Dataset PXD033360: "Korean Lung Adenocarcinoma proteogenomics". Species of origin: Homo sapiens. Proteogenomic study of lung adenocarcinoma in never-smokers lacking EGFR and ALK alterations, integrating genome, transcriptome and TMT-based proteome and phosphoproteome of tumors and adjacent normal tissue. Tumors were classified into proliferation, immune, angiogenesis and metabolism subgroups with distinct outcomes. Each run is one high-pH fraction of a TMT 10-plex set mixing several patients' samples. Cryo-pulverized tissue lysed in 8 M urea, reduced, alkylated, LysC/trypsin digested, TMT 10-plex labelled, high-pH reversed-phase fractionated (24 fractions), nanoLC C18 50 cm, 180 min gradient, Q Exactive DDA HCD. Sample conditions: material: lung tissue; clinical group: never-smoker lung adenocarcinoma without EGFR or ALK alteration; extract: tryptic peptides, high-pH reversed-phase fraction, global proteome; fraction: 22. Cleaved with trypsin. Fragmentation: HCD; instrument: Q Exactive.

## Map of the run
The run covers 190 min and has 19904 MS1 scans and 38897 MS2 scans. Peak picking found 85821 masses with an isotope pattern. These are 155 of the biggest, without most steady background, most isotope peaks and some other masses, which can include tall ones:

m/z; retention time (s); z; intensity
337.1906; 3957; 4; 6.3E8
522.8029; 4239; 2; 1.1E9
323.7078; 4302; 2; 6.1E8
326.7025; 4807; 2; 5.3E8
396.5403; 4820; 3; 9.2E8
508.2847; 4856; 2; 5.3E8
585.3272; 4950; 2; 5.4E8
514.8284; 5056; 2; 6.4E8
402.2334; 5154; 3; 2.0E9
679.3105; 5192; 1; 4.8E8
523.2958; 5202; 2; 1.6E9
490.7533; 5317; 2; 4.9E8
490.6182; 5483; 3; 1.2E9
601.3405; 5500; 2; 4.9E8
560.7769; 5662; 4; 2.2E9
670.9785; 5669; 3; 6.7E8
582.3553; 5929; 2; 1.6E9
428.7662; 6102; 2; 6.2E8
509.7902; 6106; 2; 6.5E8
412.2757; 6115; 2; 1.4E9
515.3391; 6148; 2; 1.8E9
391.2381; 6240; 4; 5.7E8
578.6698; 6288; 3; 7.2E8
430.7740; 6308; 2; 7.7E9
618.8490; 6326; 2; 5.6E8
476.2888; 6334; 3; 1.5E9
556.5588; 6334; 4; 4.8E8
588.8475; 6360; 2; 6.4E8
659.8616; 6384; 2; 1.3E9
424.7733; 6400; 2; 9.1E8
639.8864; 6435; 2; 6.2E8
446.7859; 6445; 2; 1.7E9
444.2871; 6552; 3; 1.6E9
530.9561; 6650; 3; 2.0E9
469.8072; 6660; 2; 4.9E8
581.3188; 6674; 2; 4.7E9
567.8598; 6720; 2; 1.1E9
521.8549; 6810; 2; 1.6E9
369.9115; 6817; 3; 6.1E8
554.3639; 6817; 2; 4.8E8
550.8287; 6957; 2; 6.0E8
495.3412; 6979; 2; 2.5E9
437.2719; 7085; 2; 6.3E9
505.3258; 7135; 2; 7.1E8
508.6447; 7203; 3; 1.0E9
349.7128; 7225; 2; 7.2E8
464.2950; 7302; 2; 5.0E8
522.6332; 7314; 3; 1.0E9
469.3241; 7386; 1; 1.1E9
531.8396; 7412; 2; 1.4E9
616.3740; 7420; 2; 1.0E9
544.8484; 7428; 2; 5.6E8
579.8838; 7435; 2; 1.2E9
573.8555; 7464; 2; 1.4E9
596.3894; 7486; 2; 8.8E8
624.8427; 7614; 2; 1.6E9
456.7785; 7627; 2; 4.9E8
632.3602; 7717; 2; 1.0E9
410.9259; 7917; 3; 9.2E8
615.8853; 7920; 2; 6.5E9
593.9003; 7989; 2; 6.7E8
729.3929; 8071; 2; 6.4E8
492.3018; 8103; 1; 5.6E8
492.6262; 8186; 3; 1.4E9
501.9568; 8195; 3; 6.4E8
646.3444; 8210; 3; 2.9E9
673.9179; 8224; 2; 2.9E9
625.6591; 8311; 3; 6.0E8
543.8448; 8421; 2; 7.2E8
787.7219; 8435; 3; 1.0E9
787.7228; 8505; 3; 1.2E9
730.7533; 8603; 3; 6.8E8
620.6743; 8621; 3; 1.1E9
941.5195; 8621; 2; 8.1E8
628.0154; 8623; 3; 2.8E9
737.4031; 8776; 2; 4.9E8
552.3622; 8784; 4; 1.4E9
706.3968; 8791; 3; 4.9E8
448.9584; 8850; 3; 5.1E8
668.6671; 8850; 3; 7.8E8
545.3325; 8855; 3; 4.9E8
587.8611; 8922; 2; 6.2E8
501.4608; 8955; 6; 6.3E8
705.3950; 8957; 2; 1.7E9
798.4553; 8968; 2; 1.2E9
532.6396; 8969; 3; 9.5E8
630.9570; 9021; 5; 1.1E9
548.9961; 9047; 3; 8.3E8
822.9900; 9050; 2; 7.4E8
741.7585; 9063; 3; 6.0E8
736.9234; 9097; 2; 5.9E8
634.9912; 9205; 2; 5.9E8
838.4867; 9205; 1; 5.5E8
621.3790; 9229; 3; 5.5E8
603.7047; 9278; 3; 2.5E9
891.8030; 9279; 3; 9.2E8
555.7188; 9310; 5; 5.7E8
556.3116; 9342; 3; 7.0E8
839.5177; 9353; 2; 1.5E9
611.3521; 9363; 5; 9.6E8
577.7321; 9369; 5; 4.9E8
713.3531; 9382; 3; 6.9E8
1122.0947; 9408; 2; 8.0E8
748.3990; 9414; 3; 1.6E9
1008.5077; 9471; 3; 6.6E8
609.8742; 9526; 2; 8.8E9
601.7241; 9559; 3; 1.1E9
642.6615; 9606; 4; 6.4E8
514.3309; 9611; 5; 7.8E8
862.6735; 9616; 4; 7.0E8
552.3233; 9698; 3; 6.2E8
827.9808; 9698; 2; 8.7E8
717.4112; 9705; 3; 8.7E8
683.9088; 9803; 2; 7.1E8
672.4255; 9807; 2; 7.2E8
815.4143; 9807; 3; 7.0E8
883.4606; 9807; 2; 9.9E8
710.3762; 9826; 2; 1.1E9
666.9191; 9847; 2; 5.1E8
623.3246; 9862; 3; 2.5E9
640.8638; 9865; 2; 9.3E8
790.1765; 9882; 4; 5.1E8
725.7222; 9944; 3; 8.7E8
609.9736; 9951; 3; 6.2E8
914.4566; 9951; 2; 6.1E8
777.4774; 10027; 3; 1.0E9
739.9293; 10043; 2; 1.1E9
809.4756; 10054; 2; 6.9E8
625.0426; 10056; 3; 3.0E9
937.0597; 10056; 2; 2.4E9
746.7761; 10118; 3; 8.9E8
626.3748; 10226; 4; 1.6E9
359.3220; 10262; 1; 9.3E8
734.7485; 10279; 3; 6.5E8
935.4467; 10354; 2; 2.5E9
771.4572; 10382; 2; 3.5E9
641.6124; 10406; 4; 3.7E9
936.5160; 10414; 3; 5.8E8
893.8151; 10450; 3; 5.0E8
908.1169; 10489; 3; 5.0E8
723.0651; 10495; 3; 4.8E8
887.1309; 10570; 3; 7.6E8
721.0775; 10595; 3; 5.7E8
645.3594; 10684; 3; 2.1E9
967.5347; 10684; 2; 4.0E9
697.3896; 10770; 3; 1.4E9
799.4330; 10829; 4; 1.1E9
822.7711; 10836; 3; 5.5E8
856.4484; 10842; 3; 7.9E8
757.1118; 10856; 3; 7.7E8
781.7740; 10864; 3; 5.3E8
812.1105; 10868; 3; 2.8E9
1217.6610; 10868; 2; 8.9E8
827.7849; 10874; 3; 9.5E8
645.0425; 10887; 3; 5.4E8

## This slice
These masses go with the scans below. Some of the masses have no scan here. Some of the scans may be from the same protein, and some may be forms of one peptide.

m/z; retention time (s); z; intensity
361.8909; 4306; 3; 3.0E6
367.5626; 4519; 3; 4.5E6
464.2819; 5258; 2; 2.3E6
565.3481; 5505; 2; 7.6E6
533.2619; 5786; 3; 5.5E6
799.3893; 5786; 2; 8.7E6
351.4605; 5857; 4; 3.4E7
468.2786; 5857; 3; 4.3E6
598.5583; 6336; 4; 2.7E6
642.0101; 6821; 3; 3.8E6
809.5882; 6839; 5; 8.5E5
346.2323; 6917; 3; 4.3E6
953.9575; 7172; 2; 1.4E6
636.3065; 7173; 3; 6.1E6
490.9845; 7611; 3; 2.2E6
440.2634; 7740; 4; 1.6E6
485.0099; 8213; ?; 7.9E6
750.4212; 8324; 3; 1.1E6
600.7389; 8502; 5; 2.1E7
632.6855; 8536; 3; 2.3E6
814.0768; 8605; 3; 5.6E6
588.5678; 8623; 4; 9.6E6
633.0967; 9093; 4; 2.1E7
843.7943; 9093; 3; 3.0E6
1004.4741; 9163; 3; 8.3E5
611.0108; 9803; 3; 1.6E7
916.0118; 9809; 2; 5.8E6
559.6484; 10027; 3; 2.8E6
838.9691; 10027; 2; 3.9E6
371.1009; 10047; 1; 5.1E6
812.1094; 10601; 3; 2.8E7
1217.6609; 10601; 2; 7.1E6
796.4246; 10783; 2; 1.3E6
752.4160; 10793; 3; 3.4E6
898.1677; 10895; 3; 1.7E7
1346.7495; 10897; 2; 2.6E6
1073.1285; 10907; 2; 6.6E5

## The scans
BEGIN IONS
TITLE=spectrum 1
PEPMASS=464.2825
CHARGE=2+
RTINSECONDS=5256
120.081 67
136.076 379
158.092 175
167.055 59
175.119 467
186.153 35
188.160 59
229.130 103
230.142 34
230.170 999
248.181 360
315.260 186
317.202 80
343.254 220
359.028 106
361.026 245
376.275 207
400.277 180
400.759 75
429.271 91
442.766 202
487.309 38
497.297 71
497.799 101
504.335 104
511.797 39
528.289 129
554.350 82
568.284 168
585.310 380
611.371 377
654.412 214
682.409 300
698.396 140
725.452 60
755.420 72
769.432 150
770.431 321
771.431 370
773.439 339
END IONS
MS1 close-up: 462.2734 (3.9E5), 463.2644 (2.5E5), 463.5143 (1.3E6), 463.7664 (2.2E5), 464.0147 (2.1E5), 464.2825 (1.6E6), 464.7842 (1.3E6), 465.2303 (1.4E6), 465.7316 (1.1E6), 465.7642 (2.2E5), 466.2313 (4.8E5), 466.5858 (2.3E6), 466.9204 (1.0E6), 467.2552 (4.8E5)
Peptide call: (+229.16)-LGPGGAAR (0.99)
Labelled peaks:
158.092	y1-NH3
175.119	y1
229.130	y2-NH3
230.170	intact tag
315.260	a1
343.254	b1
400.277	b2
528.289	y6
554.350	b4
568.284	y7-NH3
585.310	y7
611.371	b5
654.412	a6
682.409	b6

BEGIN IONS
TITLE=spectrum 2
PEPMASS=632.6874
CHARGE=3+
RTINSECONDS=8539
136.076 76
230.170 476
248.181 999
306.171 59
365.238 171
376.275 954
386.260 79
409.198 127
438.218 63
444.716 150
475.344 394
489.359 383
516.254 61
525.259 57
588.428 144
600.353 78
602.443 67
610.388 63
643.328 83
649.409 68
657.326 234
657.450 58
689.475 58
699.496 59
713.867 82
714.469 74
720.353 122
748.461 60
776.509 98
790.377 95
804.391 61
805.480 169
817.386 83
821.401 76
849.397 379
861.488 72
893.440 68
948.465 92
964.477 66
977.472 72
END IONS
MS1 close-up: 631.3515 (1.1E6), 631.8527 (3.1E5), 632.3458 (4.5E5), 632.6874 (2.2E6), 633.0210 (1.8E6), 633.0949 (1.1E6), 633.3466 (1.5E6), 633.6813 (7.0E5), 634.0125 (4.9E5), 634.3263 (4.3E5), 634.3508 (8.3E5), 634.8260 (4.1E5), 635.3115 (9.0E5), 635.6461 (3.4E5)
Peptide call: (+229.16)-GVSC(+57.02)SEVTASSLIK(+229.16) (0.99)
Labelled peaks:
230.170	intact tag
376.275	y1
386.260	b2
489.359	y2
602.443	y3
689.475	y4
720.353	b5
776.509	y5
821.401	a6
849.397	b6
948.465	b7

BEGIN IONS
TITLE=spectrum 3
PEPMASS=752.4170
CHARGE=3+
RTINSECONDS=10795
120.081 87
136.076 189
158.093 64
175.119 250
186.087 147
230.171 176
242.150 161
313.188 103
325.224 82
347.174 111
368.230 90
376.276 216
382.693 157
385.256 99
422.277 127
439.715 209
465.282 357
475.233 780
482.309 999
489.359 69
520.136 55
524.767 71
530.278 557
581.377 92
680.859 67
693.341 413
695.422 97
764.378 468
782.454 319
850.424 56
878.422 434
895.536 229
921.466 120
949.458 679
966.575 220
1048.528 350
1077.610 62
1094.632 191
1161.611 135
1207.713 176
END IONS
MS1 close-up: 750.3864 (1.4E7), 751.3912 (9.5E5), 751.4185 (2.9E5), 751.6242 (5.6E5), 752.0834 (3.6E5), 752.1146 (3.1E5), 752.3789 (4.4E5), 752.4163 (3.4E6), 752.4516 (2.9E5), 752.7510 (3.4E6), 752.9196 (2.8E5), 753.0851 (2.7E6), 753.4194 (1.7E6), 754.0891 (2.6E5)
Peptide call: (+229.16)-ANDYANAVLQALSNVPPLR (0.99)
Labelled peaks:
136.076	Y immonium
158.093	y1-NH3
175.119	y1
186.087	internal AN
230.171	intact tag
242.150	internal LQ
313.188	internal LQA
368.230	y3-NH3
385.256	y3
465.282	y4-NH3
482.309	y4
530.278	b3
581.377	y5
693.341	b4
695.422	y6
764.378	b5
782.454	y7
850.424	a6
878.422	b6
895.536	y8
921.466	a7
949.458	b7
966.575	y9
1048.528	b8
1077.610	y10-NH3
1094.632	y10
1161.611	b9
1207.713	y11

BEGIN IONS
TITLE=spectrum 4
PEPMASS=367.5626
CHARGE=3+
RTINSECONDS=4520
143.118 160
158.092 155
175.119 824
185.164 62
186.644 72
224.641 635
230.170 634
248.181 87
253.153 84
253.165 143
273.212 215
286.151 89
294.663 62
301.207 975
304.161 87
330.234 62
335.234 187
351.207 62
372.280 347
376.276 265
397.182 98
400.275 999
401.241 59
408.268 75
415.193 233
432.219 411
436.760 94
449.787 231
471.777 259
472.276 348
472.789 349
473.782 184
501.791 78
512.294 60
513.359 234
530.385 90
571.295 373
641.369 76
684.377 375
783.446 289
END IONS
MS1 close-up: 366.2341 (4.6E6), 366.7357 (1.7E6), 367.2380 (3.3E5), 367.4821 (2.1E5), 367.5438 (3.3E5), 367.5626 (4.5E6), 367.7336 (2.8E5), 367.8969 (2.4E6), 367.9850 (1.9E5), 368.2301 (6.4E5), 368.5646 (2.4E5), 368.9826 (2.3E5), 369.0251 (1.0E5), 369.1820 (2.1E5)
Peptide call: (+229.16)-AVLRQER (0.98)
Labelled peaks:
158.092	y1-NH3
175.119	y1
230.170	intact tag
273.212	a1
286.151	y2-H2O
294.663	y4++
301.207	b1
304.161	y2
335.234	b4++
351.207	y5++
372.280	a2
400.275	b2
415.193	y3-NH3
432.219	y3
513.359	b3
571.295	y4-NH3
684.377	y5-NH3
783.446	y6-NH3

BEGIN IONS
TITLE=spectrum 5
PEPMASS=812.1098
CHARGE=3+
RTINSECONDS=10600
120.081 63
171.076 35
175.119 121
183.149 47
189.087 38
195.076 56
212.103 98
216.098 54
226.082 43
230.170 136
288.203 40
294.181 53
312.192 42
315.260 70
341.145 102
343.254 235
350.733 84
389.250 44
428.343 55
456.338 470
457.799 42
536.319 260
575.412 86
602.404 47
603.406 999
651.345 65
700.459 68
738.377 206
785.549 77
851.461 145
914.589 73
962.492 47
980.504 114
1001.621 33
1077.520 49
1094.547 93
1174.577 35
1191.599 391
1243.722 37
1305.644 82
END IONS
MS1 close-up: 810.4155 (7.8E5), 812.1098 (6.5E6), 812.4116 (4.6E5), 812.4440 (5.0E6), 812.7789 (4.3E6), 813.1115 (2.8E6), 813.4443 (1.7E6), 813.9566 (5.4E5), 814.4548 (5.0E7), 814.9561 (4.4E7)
Peptide call: (+229.16)-LIFPITSQNPNELSDFTLR (0.99)
Labelled peaks:
120.081	F immonium
171.076	internal TS-H2O
175.119	y1
189.087	internal TS
212.103	internal NP
216.098	internal SQ
230.170	intact tag
288.203	y2
294.181	internal PIT-H2O
312.192	internal PIT
315.260	a1
341.145	internal PNE
343.254	b1
389.250	y3
428.343	a2
456.338	b2
536.319	y4
575.412	a3
603.406	b3
651.345	y5
700.459	b4
738.377	y6
851.461	y7
914.589	b6
962.492	y8-H2O
980.504	y8
1001.621	b7
1077.520	y9-NH3
1094.547	y9
1174.577	y10-NH3
1191.599	y10
1243.722	b9
1305.644	y11

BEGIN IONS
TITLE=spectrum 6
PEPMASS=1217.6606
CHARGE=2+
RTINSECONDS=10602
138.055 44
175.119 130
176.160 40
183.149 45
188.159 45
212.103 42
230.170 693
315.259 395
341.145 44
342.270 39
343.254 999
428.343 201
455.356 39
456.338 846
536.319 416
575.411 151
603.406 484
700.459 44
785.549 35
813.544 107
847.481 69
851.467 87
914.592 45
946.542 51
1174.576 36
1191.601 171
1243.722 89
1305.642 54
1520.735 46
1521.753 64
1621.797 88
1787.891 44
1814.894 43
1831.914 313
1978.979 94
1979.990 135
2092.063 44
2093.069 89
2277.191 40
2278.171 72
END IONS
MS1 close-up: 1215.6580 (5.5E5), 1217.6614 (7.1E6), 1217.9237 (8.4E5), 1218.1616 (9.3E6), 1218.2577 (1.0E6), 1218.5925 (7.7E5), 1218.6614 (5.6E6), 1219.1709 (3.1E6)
The same neutral mass as scan 5, at another charge and at about the same time. Shared peaks include scan 5's b4, b6, b9, y1, y4, y7, y10 and y11.
Peptide call: (+229.16)-LIFPITSQNPNELSDFTLR (0.99)
Labelled peaks:
175.119	y1
212.103	internal NP
230.170	intact tag
315.259	a1
341.145	internal PNE
343.254	b1
428.343	a2
456.338	b2
536.319	y4
575.411	a3
603.406	b3
700.459	b4
785.549	a5
813.544	b5
851.467	y7
914.592	b6
1174.576	y10-NH3
1191.601	y10
1243.722	b9
1305.642	y11
1520.735	y13
1814.894	y16-NH3
1831.914	y16
1978.979	y17
1979.990	y17 isotope
2092.063	y18
2093.069	y18 isotope

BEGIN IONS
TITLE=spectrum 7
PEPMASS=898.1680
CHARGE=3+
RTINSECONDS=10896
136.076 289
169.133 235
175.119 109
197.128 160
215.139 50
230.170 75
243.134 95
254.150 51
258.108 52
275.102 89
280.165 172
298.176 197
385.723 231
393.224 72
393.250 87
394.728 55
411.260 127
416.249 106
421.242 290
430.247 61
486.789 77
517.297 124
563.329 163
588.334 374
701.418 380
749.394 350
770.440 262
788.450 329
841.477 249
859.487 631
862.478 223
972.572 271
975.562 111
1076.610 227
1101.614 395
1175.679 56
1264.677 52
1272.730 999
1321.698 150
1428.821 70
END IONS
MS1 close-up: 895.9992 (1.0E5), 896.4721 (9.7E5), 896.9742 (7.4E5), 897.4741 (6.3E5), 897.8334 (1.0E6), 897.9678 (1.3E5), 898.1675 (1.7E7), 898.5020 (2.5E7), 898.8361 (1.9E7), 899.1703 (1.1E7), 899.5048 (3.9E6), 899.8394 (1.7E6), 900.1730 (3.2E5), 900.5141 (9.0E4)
Peptide call: (+229.16)-WTAISALEYGVPVTLIGEAVFAR (0.99)
Labelled peaks:
136.076	Y immonium
169.133	internal VP-CO
175.119	y1
197.128	internal VP
215.139	internal TL
230.170	intact tag
243.134	internal LE
254.150	internal GVP
258.108	internal GEA
280.165	internal PVT-H2O
298.176	internal PVT
393.224	y3
411.260	internal PVTL
416.249	b1
517.297	b2
563.329	y5
588.334	b3
701.418	b4
749.394	y7
770.440	b5-H2O
788.450	b5
841.477	b6-H2O
859.487	b6
862.478	y8
972.572	b7
975.562	y9
1076.610	y10
1101.614	b8
1175.679	y11
1264.677	b9
1272.730	y12
1321.698	b10
1428.821	y14

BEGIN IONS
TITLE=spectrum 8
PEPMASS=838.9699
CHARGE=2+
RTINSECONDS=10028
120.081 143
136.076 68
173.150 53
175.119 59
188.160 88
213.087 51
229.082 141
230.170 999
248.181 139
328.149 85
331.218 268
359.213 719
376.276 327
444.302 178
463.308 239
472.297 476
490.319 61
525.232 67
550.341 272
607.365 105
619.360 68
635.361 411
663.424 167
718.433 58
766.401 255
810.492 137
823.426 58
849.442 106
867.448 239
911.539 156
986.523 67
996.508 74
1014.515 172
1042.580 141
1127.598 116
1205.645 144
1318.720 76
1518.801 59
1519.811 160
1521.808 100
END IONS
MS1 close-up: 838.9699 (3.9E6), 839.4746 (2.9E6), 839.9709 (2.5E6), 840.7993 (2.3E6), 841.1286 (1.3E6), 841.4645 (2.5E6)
Peptide call: (+229.16)-EIYMTFLSSK(+229.16) (0.99)
Labelled peaks:
120.081	F immonium
136.076	Y immonium
230.170	intact tag
331.218	a1
359.213	b1
376.276	y1
444.302	a2
463.308	y2
472.297	b2
550.341	y3
607.365	a3
635.361	b3
663.424	y4
766.401	b4
810.492	y5
849.442	b5-H2O
867.448	b5
911.539	y6
986.523	a6
996.508	b6-H2O
1014.515	b6
1042.580	y7
1127.598	b7
1205.645	y8
1318.720	y9

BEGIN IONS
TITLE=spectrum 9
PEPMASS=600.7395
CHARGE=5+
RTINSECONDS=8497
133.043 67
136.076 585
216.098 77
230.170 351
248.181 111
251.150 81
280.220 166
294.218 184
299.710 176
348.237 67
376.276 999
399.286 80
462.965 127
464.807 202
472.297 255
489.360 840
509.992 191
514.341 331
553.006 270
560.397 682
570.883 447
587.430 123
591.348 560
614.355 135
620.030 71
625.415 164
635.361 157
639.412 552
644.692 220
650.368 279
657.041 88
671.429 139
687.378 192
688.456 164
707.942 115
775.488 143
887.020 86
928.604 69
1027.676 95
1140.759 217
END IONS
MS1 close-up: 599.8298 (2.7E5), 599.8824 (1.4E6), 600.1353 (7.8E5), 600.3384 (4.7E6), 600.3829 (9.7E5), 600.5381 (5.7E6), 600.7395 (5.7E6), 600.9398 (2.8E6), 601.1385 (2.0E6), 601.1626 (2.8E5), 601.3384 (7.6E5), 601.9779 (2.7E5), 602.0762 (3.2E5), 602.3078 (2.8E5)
Peptide call: (+229.16)-K(+229.16)PLMVIHHLEDC(+57.02)QYSQALK(+229.16) picked at isotope +2 (0.99)
Labelled peaks:
133.043	C(cam) immonium
136.076	Y immonium
216.098	internal SQ
230.170	intact tag
251.150	internal IH
294.218	b1++
376.276	y1
399.286	b3++
464.807	b4++
472.297	b8+++
489.360	y2
509.992	b9+++
514.341	b5++
553.006	b10+++
560.397	y3
570.883	b6++
587.430	b1
591.348	b11+++
639.412	b7++
644.692	b12+++
671.429	y4-NH3
687.378	b13+++
688.456	y4
707.942	b8++
775.488	y5
928.604	b4
1027.676	b5
1140.759	b6

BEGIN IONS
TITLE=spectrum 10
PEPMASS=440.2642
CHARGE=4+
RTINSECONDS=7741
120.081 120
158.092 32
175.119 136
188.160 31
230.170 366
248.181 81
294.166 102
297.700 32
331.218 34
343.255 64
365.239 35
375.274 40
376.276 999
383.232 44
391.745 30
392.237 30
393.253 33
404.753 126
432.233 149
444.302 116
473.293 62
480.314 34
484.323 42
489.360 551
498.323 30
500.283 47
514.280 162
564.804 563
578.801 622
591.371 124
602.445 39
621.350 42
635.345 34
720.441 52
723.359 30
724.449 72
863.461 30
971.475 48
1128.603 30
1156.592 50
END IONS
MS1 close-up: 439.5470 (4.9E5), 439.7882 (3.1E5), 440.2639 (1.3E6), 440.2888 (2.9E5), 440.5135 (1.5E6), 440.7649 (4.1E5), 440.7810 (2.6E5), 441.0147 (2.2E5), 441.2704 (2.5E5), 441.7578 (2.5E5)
Peptide call: (+229.16)-LHREDFEILK(+229.16) (0.50); else (+229.16)-LHREDFEIIK(+229.16) (0.50)
Labelled peaks (top candidate):
120.081	F immonium
230.170	intact tag
294.166	b5+++
343.255	b1
376.276	y1
383.232	b4++
432.233	b5-NH3++
480.314	b2
489.360	y2
514.280	b6++
578.801	b7++
602.445	y3
635.345	b8++
863.461	b5-NH3
1128.603	a7
1156.592	b7

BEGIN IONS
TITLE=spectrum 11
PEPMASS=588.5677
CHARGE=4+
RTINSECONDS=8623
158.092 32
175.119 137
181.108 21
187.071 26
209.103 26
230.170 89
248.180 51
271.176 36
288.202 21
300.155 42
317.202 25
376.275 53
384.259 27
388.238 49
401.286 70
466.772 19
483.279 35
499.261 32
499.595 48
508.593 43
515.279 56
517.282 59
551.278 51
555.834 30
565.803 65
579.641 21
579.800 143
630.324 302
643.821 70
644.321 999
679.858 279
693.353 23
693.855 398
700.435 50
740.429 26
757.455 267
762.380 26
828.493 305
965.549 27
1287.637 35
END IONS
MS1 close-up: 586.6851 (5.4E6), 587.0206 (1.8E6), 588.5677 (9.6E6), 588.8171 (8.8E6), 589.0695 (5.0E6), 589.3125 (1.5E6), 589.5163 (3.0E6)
Peptide call: (+229.16)-SAEQLRDEEVHAGLGELLR (0.99)
Labelled peaks:
158.092	y1-NH3
175.119	y1
181.108	internal HA-CO
187.071	internal GE
209.103	internal HA
230.170	intact tag
271.176	y2-NH3
288.202	y2
300.155	internal LGE
317.202	b1
384.259	y3-NH3
388.238	b2
401.286	y3
483.279	y9++
508.593	b11+++
515.279	b7++
517.282	b3
551.278	b13+++
579.800	b8++
644.321	b9++
693.855	b10++
700.435	y6
740.429	y7-NH3
757.455	y7
762.380	b11++
828.493	y8
965.549	y9
1287.637	b9

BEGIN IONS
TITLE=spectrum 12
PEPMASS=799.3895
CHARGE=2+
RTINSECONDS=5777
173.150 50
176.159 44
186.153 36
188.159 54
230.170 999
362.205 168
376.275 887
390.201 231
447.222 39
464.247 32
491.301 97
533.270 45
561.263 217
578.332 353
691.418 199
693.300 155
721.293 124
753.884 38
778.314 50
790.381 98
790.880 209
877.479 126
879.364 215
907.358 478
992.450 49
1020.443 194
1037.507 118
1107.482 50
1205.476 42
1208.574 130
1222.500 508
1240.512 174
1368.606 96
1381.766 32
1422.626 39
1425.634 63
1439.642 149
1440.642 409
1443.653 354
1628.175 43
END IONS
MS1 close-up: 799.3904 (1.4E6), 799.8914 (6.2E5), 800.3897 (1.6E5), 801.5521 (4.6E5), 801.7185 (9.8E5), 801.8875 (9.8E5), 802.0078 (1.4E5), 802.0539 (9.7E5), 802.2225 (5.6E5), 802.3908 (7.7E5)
Peptide call: (+229.16)-C(+57.02)GNC(+57.02)GEISDK(+229.16) (0.99)
Labelled peaks:
230.170	intact tag
362.205	a1
376.275	y1
390.201	b1
447.222	b2
491.301	y2
533.270	a3
561.263	b3
578.332	y3
691.418	y4
693.300	a4
721.293	b4
778.314	b5
790.381	prec-H2O++
790.880	prec-NH3++
877.479	y6
879.364	a6
907.358	b6
992.450	a7
1020.443	b7
1037.507	y7
1107.482	b8
1205.476	b9-NH3
1208.574	y9
1222.500	b9

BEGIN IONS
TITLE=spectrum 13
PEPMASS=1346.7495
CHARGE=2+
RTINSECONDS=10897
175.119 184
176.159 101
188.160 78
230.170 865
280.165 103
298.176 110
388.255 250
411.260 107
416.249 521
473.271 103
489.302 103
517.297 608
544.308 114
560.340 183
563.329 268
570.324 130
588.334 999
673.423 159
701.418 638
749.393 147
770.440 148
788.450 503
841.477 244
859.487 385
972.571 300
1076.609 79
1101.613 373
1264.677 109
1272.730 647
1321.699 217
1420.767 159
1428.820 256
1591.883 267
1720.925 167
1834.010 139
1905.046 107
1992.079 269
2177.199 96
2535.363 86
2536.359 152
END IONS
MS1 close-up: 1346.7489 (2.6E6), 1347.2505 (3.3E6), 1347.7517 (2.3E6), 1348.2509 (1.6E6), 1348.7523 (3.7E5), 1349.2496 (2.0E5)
The same neutral mass as scan 7, at another charge and at about the same time. The peaks in common include that scan's b9, b10, y1, y5, y7, y10, y12 and y14.
Peptide call: (+229.16)-WTAISALEYGVPVTLIGEAVFAR (0.99)
Labelled peaks:
175.119	y1
230.170	intact tag
280.165	internal PVT-H2O
298.176	internal PVT
388.255	a1
411.260	internal PVTL
416.249	b1
489.302	a2
517.297	b2
560.340	a3
563.329	y5
570.324	b3-H2O
588.334	b3
673.423	a4
701.418	b4
749.393	y7
770.440	b5-H2O
788.450	b5
841.477	b6-H2O
859.487	b6
972.571	b7
1076.609	y10
1101.613	b8
1264.677	b9
1272.730	y12
1321.699	b10
1420.767	b11
1428.820	y14
1591.883	y15
1720.925	y16
1834.010	y17
1905.046	y18
1992.079	y19

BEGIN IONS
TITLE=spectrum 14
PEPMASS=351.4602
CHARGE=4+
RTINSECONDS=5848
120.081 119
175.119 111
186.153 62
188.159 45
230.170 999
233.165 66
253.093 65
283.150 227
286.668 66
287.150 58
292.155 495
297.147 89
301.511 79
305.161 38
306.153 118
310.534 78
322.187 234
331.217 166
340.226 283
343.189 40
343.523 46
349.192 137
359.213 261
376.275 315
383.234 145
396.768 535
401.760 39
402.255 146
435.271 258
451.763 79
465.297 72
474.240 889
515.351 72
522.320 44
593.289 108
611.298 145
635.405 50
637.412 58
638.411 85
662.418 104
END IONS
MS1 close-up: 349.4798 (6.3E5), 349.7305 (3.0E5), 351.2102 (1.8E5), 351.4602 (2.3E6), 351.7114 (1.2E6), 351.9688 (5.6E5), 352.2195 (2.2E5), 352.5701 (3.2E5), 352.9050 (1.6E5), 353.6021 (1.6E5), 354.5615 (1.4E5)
Peptide call: (+229.16)-EDHLFRK(+229.16) (0.99)
Labelled peaks:
120.081	F immonium
230.170	intact tag
253.093	internal DH
297.147	b3-H2O++
306.153	b3++
310.534	y5+++
331.217	a1
340.226	y3++
343.189	b6+++
343.523	b6+++ isotope
359.213	b1
376.275	y1
396.768	y4++
465.297	y5++
474.240	b2
515.351	y2-NH3
593.289	b3-H2O
611.298	b3
662.418	y3-NH3

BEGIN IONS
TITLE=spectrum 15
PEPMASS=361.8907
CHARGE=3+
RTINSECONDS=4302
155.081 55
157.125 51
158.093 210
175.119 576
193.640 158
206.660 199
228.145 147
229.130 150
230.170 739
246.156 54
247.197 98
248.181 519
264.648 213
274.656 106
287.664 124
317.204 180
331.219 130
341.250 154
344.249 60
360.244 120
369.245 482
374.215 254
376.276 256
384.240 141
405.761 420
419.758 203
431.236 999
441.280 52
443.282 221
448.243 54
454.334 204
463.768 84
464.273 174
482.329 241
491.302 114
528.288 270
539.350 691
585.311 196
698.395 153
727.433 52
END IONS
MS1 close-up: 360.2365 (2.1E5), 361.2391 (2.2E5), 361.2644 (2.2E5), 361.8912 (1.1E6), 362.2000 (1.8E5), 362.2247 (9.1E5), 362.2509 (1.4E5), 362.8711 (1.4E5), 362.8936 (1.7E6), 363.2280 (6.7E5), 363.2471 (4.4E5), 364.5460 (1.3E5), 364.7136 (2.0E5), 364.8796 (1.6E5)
Against scan 1, this peptide measures about 156.10 Da heavier. Recurring here: that scan's y1, y6 and y7.
Peptide call: (+229.16)-RLGPGGAAR (0.99)
Labelled peaks:
155.081	internal GP
158.093	y1-NH3
175.119	y1
193.640	b1++
228.145	y2-H2O
229.130	y2-NH3
230.170	intact tag
246.156	y2
264.648	y6++
374.215	y4
384.240	b6++
419.758	b7++
431.236	y5
482.329	b2-NH3
528.288	y6
539.350	b3-NH3
585.311	y7
698.395	y8

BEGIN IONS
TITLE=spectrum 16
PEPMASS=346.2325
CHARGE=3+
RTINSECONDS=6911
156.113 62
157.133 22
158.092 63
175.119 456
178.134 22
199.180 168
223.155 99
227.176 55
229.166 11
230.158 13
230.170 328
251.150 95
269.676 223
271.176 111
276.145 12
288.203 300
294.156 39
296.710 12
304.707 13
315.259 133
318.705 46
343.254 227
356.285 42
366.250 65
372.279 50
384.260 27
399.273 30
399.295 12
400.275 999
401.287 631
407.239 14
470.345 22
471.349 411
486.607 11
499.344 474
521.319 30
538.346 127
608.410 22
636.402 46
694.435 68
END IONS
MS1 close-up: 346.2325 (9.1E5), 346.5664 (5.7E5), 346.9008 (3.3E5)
Peptide call: (+229.16)-IGVHLIR (0.99)
Labelled peaks:
158.092	y1-NH3
175.119	y1
199.180	internal LI-CO
223.155	internal HL-CO
227.176	internal LI
230.170	intact tag
251.150	internal HL
269.676	y4++
271.176	y2-NH3
288.203	y2
294.156	internal GVH
315.259	a1
318.705	b4++
343.254	b1
372.279	a2
384.260	y3-NH3
400.275	b2
401.287	y3
407.239	internal GVHL
471.349	a3
499.344	b3
521.319	y4-NH3
538.346	y4
608.410	a4
636.402	b4
694.435	y6

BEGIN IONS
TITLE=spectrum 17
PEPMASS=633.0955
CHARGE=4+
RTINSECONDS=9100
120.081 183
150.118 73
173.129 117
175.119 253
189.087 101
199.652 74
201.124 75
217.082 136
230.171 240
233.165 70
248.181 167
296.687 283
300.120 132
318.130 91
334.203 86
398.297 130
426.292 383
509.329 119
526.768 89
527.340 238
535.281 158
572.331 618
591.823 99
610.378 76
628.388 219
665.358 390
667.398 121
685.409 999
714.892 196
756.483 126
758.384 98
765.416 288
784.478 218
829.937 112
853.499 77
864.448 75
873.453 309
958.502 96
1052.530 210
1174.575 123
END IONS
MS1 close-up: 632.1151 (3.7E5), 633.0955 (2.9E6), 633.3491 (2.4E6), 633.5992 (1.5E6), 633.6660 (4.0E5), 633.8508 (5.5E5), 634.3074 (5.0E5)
Peptide call: (+229.16)-PVTTGVSETVFLPREDHLFR (0.99)
Labelled peaks:
120.081	F immonium
173.129	internal VT-CO
175.119	y1
189.087	internal SE-CO
201.124	internal VT
217.082	internal SE
230.171	intact tag
300.120	internal SET-H2O
318.130	internal SET
398.297	a2
426.292	b2
509.329	b3-H2O
526.768	y8-NH3++
527.340	b3
535.281	y8++
572.331	y4
591.823	y9++
610.378	b4-H2O
628.388	b4
665.358	y10++
667.398	b5-H2O
685.409	b5
714.892	y11++
756.483	a6
765.416	y12++
784.478	b6
829.937	y13++
853.499	b7-H2O
864.448	y14-H2O++
873.453	y14++

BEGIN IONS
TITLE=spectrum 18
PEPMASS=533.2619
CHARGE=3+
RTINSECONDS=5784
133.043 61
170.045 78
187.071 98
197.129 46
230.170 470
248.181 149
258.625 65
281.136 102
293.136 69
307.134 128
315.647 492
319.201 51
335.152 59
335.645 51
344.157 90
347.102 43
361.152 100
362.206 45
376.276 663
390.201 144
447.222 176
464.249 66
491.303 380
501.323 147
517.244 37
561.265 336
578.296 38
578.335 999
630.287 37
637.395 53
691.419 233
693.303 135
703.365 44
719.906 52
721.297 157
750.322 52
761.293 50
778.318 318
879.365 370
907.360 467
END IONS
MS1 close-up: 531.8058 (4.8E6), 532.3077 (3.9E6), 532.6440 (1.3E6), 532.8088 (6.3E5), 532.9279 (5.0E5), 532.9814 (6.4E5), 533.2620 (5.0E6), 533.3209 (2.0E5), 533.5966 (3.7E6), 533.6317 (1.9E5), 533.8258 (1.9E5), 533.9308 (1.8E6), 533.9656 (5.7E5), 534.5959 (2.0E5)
The same neutral mass as scan 12, at another charge and at about the same time. Shared peaks include scan 12's b3, b4, b5, b6, y1, y2, y3 and y4.
Peptide call: (+229.16)-C(+57.02)GNC(+57.02)GEISDK(+229.16) (0.99)
Labelled peaks:
133.043	C(cam) immonium
187.071	internal GE
230.170	intact tag
347.102	internal C(+57.02)GE
362.206	a1
376.276	y1
390.201	b1
447.222	b2
491.303	y2
561.265	b3
578.335	y3
691.419	y4
693.303	a4
721.297	b4
750.322	a5
761.293	b5-NH3
778.318	b5
879.365	a6
907.360	b6

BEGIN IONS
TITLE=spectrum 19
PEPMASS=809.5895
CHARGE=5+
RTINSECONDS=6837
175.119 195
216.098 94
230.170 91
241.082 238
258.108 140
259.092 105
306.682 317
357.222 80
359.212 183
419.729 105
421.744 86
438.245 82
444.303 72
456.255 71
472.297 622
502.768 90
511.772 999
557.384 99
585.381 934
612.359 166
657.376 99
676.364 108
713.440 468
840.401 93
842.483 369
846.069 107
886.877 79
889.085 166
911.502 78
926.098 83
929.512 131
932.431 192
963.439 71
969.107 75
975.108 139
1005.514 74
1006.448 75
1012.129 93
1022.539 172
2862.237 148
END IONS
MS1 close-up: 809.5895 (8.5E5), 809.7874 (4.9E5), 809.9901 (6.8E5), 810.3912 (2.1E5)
Peptide call: (+229.16)-ELLQESQEEEEEEEEEM(+15.99)PSK(+229.16)DPSPEPPSRR (0.90)
Labelled peaks:
175.119	y1
216.098	internal SQ
230.170	intact tag
241.082	internal EE-H2O
258.108	internal QE
259.092	internal EE
306.682	y5++
359.212	b1
419.729	y7++
438.245	internal PPSR
444.303	a2
472.297	b2
502.768	y9-H2O++
511.772	y9++
557.384	a3
585.381	b3
612.359	y5
657.376	internal PSK(+229.16)D
713.440	b4
842.483	b5
911.502	b6-H2O
929.512	b6
1005.514	y9-NH3
1022.539	y9

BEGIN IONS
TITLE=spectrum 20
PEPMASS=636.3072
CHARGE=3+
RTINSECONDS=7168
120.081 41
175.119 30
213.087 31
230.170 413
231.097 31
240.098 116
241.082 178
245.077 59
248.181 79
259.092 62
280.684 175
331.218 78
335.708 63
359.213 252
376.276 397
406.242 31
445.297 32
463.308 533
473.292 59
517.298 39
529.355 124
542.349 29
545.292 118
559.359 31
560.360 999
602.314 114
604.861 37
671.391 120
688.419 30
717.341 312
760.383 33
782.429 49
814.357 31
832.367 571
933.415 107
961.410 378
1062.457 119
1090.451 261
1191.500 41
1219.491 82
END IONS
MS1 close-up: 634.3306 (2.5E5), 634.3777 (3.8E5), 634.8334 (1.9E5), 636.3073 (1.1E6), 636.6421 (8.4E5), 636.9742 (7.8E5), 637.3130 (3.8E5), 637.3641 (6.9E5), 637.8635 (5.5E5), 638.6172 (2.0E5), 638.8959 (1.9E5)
Peptide call: (+229.16)-EWGDDEEEQPSK(+229.16) (0.99)
Labelled peaks:
230.170	intact tag
231.097	internal EE-CO
241.082	internal EE-H2O
245.077	internal DE
259.092	internal EE
280.684	y3++
331.218	a1
335.708	y4-H2O++
359.213	b1
376.276	y1
445.297	y2-H2O
463.308	y2
517.298	a2
542.349	y3-H2O
545.292	b2
560.360	y3
602.314	b3
671.391	y4-NH3
688.419	y4
717.341	b4
814.357	b5-H2O
832.367	b5
933.415	a6
961.410	b6
1062.457	a7
1090.451	b7
1191.500	a8
1219.491	b8

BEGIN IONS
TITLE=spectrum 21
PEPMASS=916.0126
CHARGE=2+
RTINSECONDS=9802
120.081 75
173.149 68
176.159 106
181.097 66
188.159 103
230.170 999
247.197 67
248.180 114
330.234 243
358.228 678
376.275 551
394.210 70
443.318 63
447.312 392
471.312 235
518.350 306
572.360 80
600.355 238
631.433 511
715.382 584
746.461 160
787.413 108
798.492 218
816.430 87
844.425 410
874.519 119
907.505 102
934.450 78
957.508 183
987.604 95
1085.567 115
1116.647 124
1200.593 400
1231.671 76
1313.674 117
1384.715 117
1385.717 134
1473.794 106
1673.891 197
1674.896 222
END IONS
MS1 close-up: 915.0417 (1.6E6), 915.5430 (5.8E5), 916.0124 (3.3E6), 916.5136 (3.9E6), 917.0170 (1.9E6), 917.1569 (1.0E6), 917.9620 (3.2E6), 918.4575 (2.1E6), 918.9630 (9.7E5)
Peptide call: (+229.16)-QLEDELQDLAAK(+229.16) (0.99)
Labelled peaks:
230.170	intact tag
330.234	a1
358.228	b1
376.275	y1
443.318	a2
447.312	y2
471.312	b2
518.350	y3
572.360	a3
600.355	b3
631.433	y4
715.382	b4
746.461	y5
816.430	a5
844.425	b5
874.519	y6
907.505	prec-NH3++
957.508	b6
987.604	y7
1085.567	b7
1116.647	y8
1200.593	b8
1231.671	y9
1313.674	b9
1384.715	b10
1385.717	b10 isotope
1473.794	y11

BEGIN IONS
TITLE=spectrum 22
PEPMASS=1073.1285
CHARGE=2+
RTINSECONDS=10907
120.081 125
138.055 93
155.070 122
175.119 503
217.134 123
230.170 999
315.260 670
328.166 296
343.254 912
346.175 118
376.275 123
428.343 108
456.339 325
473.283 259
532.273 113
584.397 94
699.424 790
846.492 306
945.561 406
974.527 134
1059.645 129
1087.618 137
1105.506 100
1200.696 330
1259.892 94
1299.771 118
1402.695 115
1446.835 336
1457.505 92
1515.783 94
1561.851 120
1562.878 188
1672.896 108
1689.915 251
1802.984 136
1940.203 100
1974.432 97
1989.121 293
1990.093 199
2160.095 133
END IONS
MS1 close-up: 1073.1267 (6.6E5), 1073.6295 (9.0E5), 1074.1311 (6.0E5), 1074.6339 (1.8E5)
Peptide call: (+229.16)-LIQDFVLLTTAVEVAQR (0.99)
Labelled peaks:
120.081	F immonium
175.119	y1
230.170	intact tag
315.260	a1
343.254	b1
428.343	a2
456.339	b2
473.283	y4
584.397	b3
699.424	b4
846.492	b5
945.561	b6
974.527	y9
1087.618	y10
1200.696	y11
1299.771	y12
1446.835	y13
1561.851	y14
1672.896	y15-NH3
1689.915	y15

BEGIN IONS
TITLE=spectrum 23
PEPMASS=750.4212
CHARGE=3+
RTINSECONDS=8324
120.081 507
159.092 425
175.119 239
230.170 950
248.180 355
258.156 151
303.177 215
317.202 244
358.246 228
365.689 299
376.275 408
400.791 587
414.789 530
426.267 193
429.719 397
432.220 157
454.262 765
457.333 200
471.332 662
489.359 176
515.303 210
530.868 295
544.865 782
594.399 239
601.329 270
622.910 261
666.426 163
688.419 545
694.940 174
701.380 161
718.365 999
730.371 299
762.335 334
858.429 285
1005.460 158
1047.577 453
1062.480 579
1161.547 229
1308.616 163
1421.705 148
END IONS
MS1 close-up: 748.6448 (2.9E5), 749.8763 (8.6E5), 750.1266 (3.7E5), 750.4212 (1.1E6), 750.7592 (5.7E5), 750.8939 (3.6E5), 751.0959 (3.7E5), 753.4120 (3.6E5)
Peptide call: (+229.16)-AK(+229.16)GILFVGSGVSGGEEGAR (0.90)
Labelled peaks:
120.081	F immonium
175.119	y1
230.170	intact tag
303.177	y3
358.246	b3++
414.789	b4++
432.220	y4
471.332	b5++
544.865	b6++
594.399	b7++
622.910	b8++
666.426	b9++
694.940	b10++
762.335	y8
1005.460	y11
1062.480	y12
1161.547	y13
1308.616	y14
1421.705	y15
Probably co-isolated: (+229.16)-SHFEQWGTLTDC(+57.02)VVM(+15.99)RDPNTK(+229.16) (4+, m/z 749.63): y1 376.275, b2 454.262, b3 601.329, y4 688.419, b4 730.371, b5 858.429

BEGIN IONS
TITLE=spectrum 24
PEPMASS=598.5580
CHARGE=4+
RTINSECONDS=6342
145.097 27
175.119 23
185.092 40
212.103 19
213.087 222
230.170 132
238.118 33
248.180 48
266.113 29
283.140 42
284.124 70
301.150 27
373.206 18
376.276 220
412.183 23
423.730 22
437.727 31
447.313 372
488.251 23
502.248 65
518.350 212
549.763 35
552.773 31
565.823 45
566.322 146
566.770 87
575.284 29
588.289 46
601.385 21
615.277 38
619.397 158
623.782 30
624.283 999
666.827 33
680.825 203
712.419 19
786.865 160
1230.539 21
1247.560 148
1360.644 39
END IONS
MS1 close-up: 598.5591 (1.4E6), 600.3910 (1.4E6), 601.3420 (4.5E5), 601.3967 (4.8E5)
Peptide call: (+229.16)-RTEEEEEDLPDAQTAAK(+229.16) picked at isotope +1 (0.99)
Labelled peaks:
185.092	internal PD-CO
213.087	internal PD
230.170	intact tag
283.140	internal AQT-H2O
284.124	internal PDA
301.150	internal AQT
373.206	b4++
376.276	y1
412.183	internal PDAQ
437.727	b5++
447.313	y2
502.248	b6++
518.350	y3
566.770	b7++
601.385	y4-H2O
615.277	b8-H2O++
619.397	y4
624.283	b8++
680.825	b9++
786.865	b11++
1230.539	b8-NH3
1247.560	b8
1360.644	b9

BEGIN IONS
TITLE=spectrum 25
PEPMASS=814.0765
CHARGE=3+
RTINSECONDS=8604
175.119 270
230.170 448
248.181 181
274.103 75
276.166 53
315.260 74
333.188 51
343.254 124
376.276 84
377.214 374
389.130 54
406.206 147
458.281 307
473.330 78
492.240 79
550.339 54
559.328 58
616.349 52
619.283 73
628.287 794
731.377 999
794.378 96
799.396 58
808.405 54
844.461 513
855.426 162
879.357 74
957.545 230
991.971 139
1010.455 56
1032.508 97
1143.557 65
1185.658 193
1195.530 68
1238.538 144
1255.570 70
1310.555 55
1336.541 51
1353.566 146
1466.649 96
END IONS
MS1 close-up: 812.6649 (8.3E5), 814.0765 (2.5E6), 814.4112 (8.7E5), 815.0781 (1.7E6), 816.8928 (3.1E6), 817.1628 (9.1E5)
Peptide call: (+229.16)-LDTGDIIIDGGNSEYRDTTR (0.99)
Labelled peaks:
175.119	y1
230.170	intact tag
274.103	internal DTG
276.166	y2
315.260	a1
343.254	b1
377.214	y3
389.130	internal DTGD
406.206	y6++
458.281	b2
492.240	y4
559.328	b3
616.349	b4
619.283	y11-H2O++
628.287	y11++
731.377	b5
794.378	y6-NH3
808.405	prec-NH3+++
844.461	b6
855.426	y15++
957.545	b7
991.971	y18++
1010.455	y8-NH3
1032.508	b17++
1185.658	b9
1238.538	y11-NH3
1255.570	y11
1353.566	y12-NH3
1466.649	y13-NH3

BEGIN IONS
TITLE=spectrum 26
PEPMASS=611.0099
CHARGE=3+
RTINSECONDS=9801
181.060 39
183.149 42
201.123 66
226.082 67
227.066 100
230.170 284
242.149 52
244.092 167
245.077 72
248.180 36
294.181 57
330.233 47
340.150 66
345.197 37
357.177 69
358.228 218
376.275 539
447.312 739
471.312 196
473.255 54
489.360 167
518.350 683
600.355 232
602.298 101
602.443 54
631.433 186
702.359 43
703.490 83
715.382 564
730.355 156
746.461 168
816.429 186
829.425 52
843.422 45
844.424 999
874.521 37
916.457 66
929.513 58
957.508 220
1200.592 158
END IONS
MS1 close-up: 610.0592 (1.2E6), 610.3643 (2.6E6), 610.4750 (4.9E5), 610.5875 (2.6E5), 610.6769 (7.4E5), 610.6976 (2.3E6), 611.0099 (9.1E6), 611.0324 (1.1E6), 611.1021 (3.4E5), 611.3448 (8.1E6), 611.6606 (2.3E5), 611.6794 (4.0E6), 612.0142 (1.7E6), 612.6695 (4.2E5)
Same neutral mass as scan 21, in a different charge state and at about the same time. The peaks in common include that scan's b6, b8, y1, y2, y3, y4, y5 and y6.
Peptide call: (+229.16)-QLEDELQDLAAK(+229.16) (0.99)
Labelled peaks:
227.066	internal ED-H2O
230.170	intact tag
242.149	internal LQ
244.092	internal QD
245.077	internal ED
330.233	a1
357.177	internal LQD
358.228	b1
376.275	y1
447.312	y2
471.312	b2
518.350	y3
600.355	b3
631.433	y4
715.382	b4
746.461	y5
816.429	a5
844.424	b5
874.521	y6
929.513	a6
957.508	b6
1200.592	b8

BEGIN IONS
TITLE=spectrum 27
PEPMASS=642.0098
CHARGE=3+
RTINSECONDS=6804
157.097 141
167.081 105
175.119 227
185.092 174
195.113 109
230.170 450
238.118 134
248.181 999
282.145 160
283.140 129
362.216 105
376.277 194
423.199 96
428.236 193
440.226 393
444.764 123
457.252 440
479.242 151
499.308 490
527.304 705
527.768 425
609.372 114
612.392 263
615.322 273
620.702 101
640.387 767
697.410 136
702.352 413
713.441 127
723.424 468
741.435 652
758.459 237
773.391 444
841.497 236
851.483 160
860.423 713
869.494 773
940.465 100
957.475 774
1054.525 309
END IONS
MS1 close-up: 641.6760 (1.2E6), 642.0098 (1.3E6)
Peptide call: no reliable match

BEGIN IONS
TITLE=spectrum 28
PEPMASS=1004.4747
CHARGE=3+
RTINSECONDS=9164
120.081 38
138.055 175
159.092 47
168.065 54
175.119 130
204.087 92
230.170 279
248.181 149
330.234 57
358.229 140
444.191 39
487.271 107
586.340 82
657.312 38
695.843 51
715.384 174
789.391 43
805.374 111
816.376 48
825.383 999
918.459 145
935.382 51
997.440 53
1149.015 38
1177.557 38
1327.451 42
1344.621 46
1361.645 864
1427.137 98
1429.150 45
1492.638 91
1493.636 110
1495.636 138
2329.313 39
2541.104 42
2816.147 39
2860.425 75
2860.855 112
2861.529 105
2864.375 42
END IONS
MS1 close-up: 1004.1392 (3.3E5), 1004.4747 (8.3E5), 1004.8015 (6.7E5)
Peptide call: (+229.16)-QEVEERFNESGDPSC(+57.02)VIMQNWAR picked at isotope +1 (0.99)
Labelled peaks:
120.081	F immonium
159.092	W immonium
175.119	y1
230.170	intact tag
330.234	a1
358.229	b1
444.191	internal PSC(+57.02)V
487.271	b2
586.340	b3
657.312	y5-NH3
695.843	b9++
715.384	b4
805.374	y6
816.376	b12-H2O++
825.383	b12++
918.459	y7
997.440	b15++
1177.557	y9
1344.621	y11-NH3
1361.645	y11

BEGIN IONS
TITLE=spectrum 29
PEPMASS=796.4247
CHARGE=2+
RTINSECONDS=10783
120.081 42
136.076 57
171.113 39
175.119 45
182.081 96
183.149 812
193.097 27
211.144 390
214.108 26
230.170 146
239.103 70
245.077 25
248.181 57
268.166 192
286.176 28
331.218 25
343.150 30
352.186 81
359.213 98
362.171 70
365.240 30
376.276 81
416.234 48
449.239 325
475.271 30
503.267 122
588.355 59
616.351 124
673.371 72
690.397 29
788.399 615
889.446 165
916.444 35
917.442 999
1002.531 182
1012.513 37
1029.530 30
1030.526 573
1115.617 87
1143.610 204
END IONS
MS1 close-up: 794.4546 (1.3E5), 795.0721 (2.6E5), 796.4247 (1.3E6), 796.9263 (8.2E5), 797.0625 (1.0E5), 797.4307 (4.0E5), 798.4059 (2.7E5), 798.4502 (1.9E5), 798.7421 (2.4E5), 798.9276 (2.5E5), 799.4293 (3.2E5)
Peptide call: (+229.16)-EGSLGDELLPLGY (0.99)
Labelled peaks:
136.076	Y immonium
171.113	internal LG
182.081	y1
183.149	internal LP-CO
211.144	internal LP
230.170	intact tag
239.103	y2
245.077	internal DE
268.166	internal PLG
331.218	a1
352.186	y3
359.213	b1
416.234	b2
449.239	y4
475.271	a3
503.267	b3
588.355	a4
616.351	b4
673.371	b5
788.399	b6
889.446	a7
917.442	b7
1002.531	a8
1012.513	b8-H2O
1030.526	b8
1115.617	a9
1143.610	b9

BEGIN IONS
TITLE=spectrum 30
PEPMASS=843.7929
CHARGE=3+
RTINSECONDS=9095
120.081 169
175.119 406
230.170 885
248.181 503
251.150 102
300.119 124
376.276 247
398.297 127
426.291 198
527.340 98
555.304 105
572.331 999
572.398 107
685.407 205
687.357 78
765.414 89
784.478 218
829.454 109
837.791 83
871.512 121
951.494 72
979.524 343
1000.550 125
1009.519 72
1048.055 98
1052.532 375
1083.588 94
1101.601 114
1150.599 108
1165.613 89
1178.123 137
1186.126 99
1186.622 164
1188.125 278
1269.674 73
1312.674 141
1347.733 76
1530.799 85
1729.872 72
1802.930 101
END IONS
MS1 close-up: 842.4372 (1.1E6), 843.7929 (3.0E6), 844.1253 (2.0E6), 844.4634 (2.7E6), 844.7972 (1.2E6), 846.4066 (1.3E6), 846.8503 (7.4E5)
Same neutral mass as scan 17, at another charge and at about the same time. Shared peaks include scan 17's b2, b3, b5, b6, y1, y4 and y12++.
Peptide call: (+229.16)-PVTTGVSETVFLPREDHLFR (0.99)
Labelled peaks:
120.081	F immonium
175.119	y1
230.170	intact tag
251.150	internal HL
398.297	a2
426.291	b2
527.340	b3
555.304	y4-NH3
572.331	y4
685.407	b5
687.357	y5
765.414	y12++
784.478	b6
837.791	prec-H2O+++
871.512	b7
951.494	y16++
979.524	b16++
1000.550	b8
1048.055	b17++
1052.532	y18++
1083.588	b9-H2O
1101.601	b9
1165.613	y9-NH3
1178.123	b19++
1312.674	y10-NH3
1347.733	b11

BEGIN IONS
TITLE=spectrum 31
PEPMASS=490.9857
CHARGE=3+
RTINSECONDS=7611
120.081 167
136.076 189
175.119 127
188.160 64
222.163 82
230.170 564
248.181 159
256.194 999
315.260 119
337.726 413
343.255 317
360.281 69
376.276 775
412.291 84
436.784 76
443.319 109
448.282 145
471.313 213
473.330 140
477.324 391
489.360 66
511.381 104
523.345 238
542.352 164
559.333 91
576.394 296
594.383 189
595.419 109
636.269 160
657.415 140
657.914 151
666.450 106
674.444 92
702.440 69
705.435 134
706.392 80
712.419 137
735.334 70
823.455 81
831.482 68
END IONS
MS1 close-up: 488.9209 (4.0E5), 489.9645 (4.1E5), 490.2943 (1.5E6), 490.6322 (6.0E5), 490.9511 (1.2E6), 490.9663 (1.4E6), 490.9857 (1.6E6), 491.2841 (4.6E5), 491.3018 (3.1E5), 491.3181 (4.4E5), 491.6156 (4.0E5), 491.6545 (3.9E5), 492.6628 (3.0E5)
Peptide call: (+229.16)-LIRAPDSLK(+229.16) (0.99)
Labelled peaks:
230.170	intact tag
315.260	a1
343.255	b1
376.276	y1
448.282	b6++
489.360	y2
576.394	y3
595.419	b3-NH3
666.450	b4-NH3

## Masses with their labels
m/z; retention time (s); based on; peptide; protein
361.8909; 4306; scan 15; (+229.16)-RLGPGGAAR; P3H3
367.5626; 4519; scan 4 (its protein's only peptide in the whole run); (+229.16)-AVLRQER; CDS1 (rests on one peptide)
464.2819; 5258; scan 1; (+229.16)-LGPGGAAR; P3H3
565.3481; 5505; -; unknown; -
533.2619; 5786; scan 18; (+229.16)-C(+57.02)GNC(+57.02)GEISDK(+229.16); CZIB
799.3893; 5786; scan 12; (+229.16)-C(+57.02)GNC(+57.02)GEISDK(+229.16); CZIB
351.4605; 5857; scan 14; (+229.16)-EDHLFRK(+229.16); HLA-DRA
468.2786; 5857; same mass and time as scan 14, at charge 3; (+229.16)-EDHLFRK(+229.16); HLA-DRA
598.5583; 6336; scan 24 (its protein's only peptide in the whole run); (+229.16)-RTEEEEEDLPDAQTAAK(+229.16) picked at isotope +1; RGS10 (rests on one peptide)
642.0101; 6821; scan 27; unknown; -
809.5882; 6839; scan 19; (+229.16)-ELLQESQEEEEEEEEEM(+15.99)PSK(+229.16)DPSPEPPSRR; P3H3
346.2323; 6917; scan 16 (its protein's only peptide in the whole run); (+229.16)-IGVHLIR; POLR3C (rests on one peptide)
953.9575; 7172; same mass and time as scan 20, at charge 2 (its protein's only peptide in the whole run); (+229.16)-EWGDDEEEQPSK(+229.16); SART3 (rests on one peptide)
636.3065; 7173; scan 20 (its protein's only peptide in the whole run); (+229.16)-EWGDDEEEQPSK(+229.16); SART3 (rests on one peptide)
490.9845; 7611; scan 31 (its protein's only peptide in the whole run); (+229.16)-LIRAPDSLK(+229.16); EPHA2 (rests on one peptide)
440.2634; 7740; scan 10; (+229.16)-LHREDFEILK(+229.16) (I or L uncertain); CDC42BPB (or a close relative)
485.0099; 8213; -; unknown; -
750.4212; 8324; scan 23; (+229.16)-AK(+229.16)GILFVGSGVSGGEEGAR; PGD
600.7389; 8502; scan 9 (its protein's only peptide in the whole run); (+229.16)-K(+229.16)PLMVIHHLEDC(+57.02)QYSQALK(+229.16) picked at isotope +2; AGR3 (rests on one peptide)
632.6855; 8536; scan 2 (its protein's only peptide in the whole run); (+229.16)-GVSC(+57.02)SEVTASSLIK(+229.16); ADD2 (rests on one peptide)
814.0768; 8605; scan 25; (+229.16)-LDTGDIIIDGGNSEYRDTTR; PGD
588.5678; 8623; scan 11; (+229.16)-SAEQLRDEEVHAGLGELLR; SERPINH1
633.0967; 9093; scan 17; (+229.16)-PVTTGVSETVFLPREDHLFR; HLA-DRA
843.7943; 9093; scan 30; (+229.16)-PVTTGVSETVFLPREDHLFR; HLA-DRA
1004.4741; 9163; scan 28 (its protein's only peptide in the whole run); (+229.16)-QEVEERFNESGDPSC(+57.02)VIMQNWAR picked at isotope +1; SART3 (rests on one peptide)
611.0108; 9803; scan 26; (+229.16)-QLEDELQDLAAK(+229.16); CDC42BPB
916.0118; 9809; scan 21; (+229.16)-QLEDELQDLAAK(+229.16); CDC42BPB
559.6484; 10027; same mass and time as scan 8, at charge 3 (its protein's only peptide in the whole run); (+229.16)-EIYMTFLSSK(+229.16); RGS10 (rests on one peptide)
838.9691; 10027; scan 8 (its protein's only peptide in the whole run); (+229.16)-EIYMTFLSSK(+229.16); RGS10 (rests on one peptide)
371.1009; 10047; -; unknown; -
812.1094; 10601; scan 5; (+229.16)-LIFPITSQNPNELSDFTLR; SH3BP4
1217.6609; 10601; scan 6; (+229.16)-LIFPITSQNPNELSDFTLR; SH3BP4
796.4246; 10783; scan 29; (+229.16)-EGSLGDELLPLGY; KCTD12
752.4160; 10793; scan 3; (+229.16)-ANDYANAVLQALSNVPPLR; USP39
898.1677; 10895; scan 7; (+229.16)-WTAISALEYGVPVTLIGEAVFAR; PGD
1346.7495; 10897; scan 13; (+229.16)-WTAISALEYGVPVTLIGEAVFAR; PGD
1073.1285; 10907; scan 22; (+229.16)-LIQDFVLLTTAVEVAQR; SH3BP4

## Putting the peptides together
- Scans 1, 15 and 19: 3 peptides of Prolyl 3-hydroxylase 3 (P3H3, Q8IVL6). These scans cover residues 132-140 and 689-718 of its 736 residues.
- Scans 5, 6 and 22: 2 peptides of SH3 domain-binding protein 4 (SH3BP4, Q9P0V3). These scans cover residues 572-590 and 840-856 of its 963 residues.
- Scans 7, 13, 23 and 25: 3 peptides of 6-phosphogluconate dehydrogenase, decarboxylating (PGD, P52209). These scans cover residues 92-111, 118-136 and 266-288 of its 483 residues.
- Scans 8 and 24: 2 peptides of Regulator of G-protein signaling 10 (RGS10, O43665). These scans cover residues 92-101 and 157-173 of its 181 residues.
- Scans 10, 21 and 26: 2 peptides of Serine/threonine-protein kinase MRCK beta (CDC42BPB, Q9Y5S2). These scans cover residues 71-80 and 796-807 of its 1711 residues. 1 of the peptides could also come from a close relative.
- Scans 14, 17 and 30: 2 peptides of HLA class II histocompatibility antigen, DR alpha chain (HLA-DRA, P01903). These scans cover residues 152-172 of its 254 residues.
- Scans 20 and 28: 2 peptides of Spliceosome associated factor 3, U4/U6 recycling protein (SART3, Q15020). These scans cover residues 458-480 and 632-643 of its 963 residues.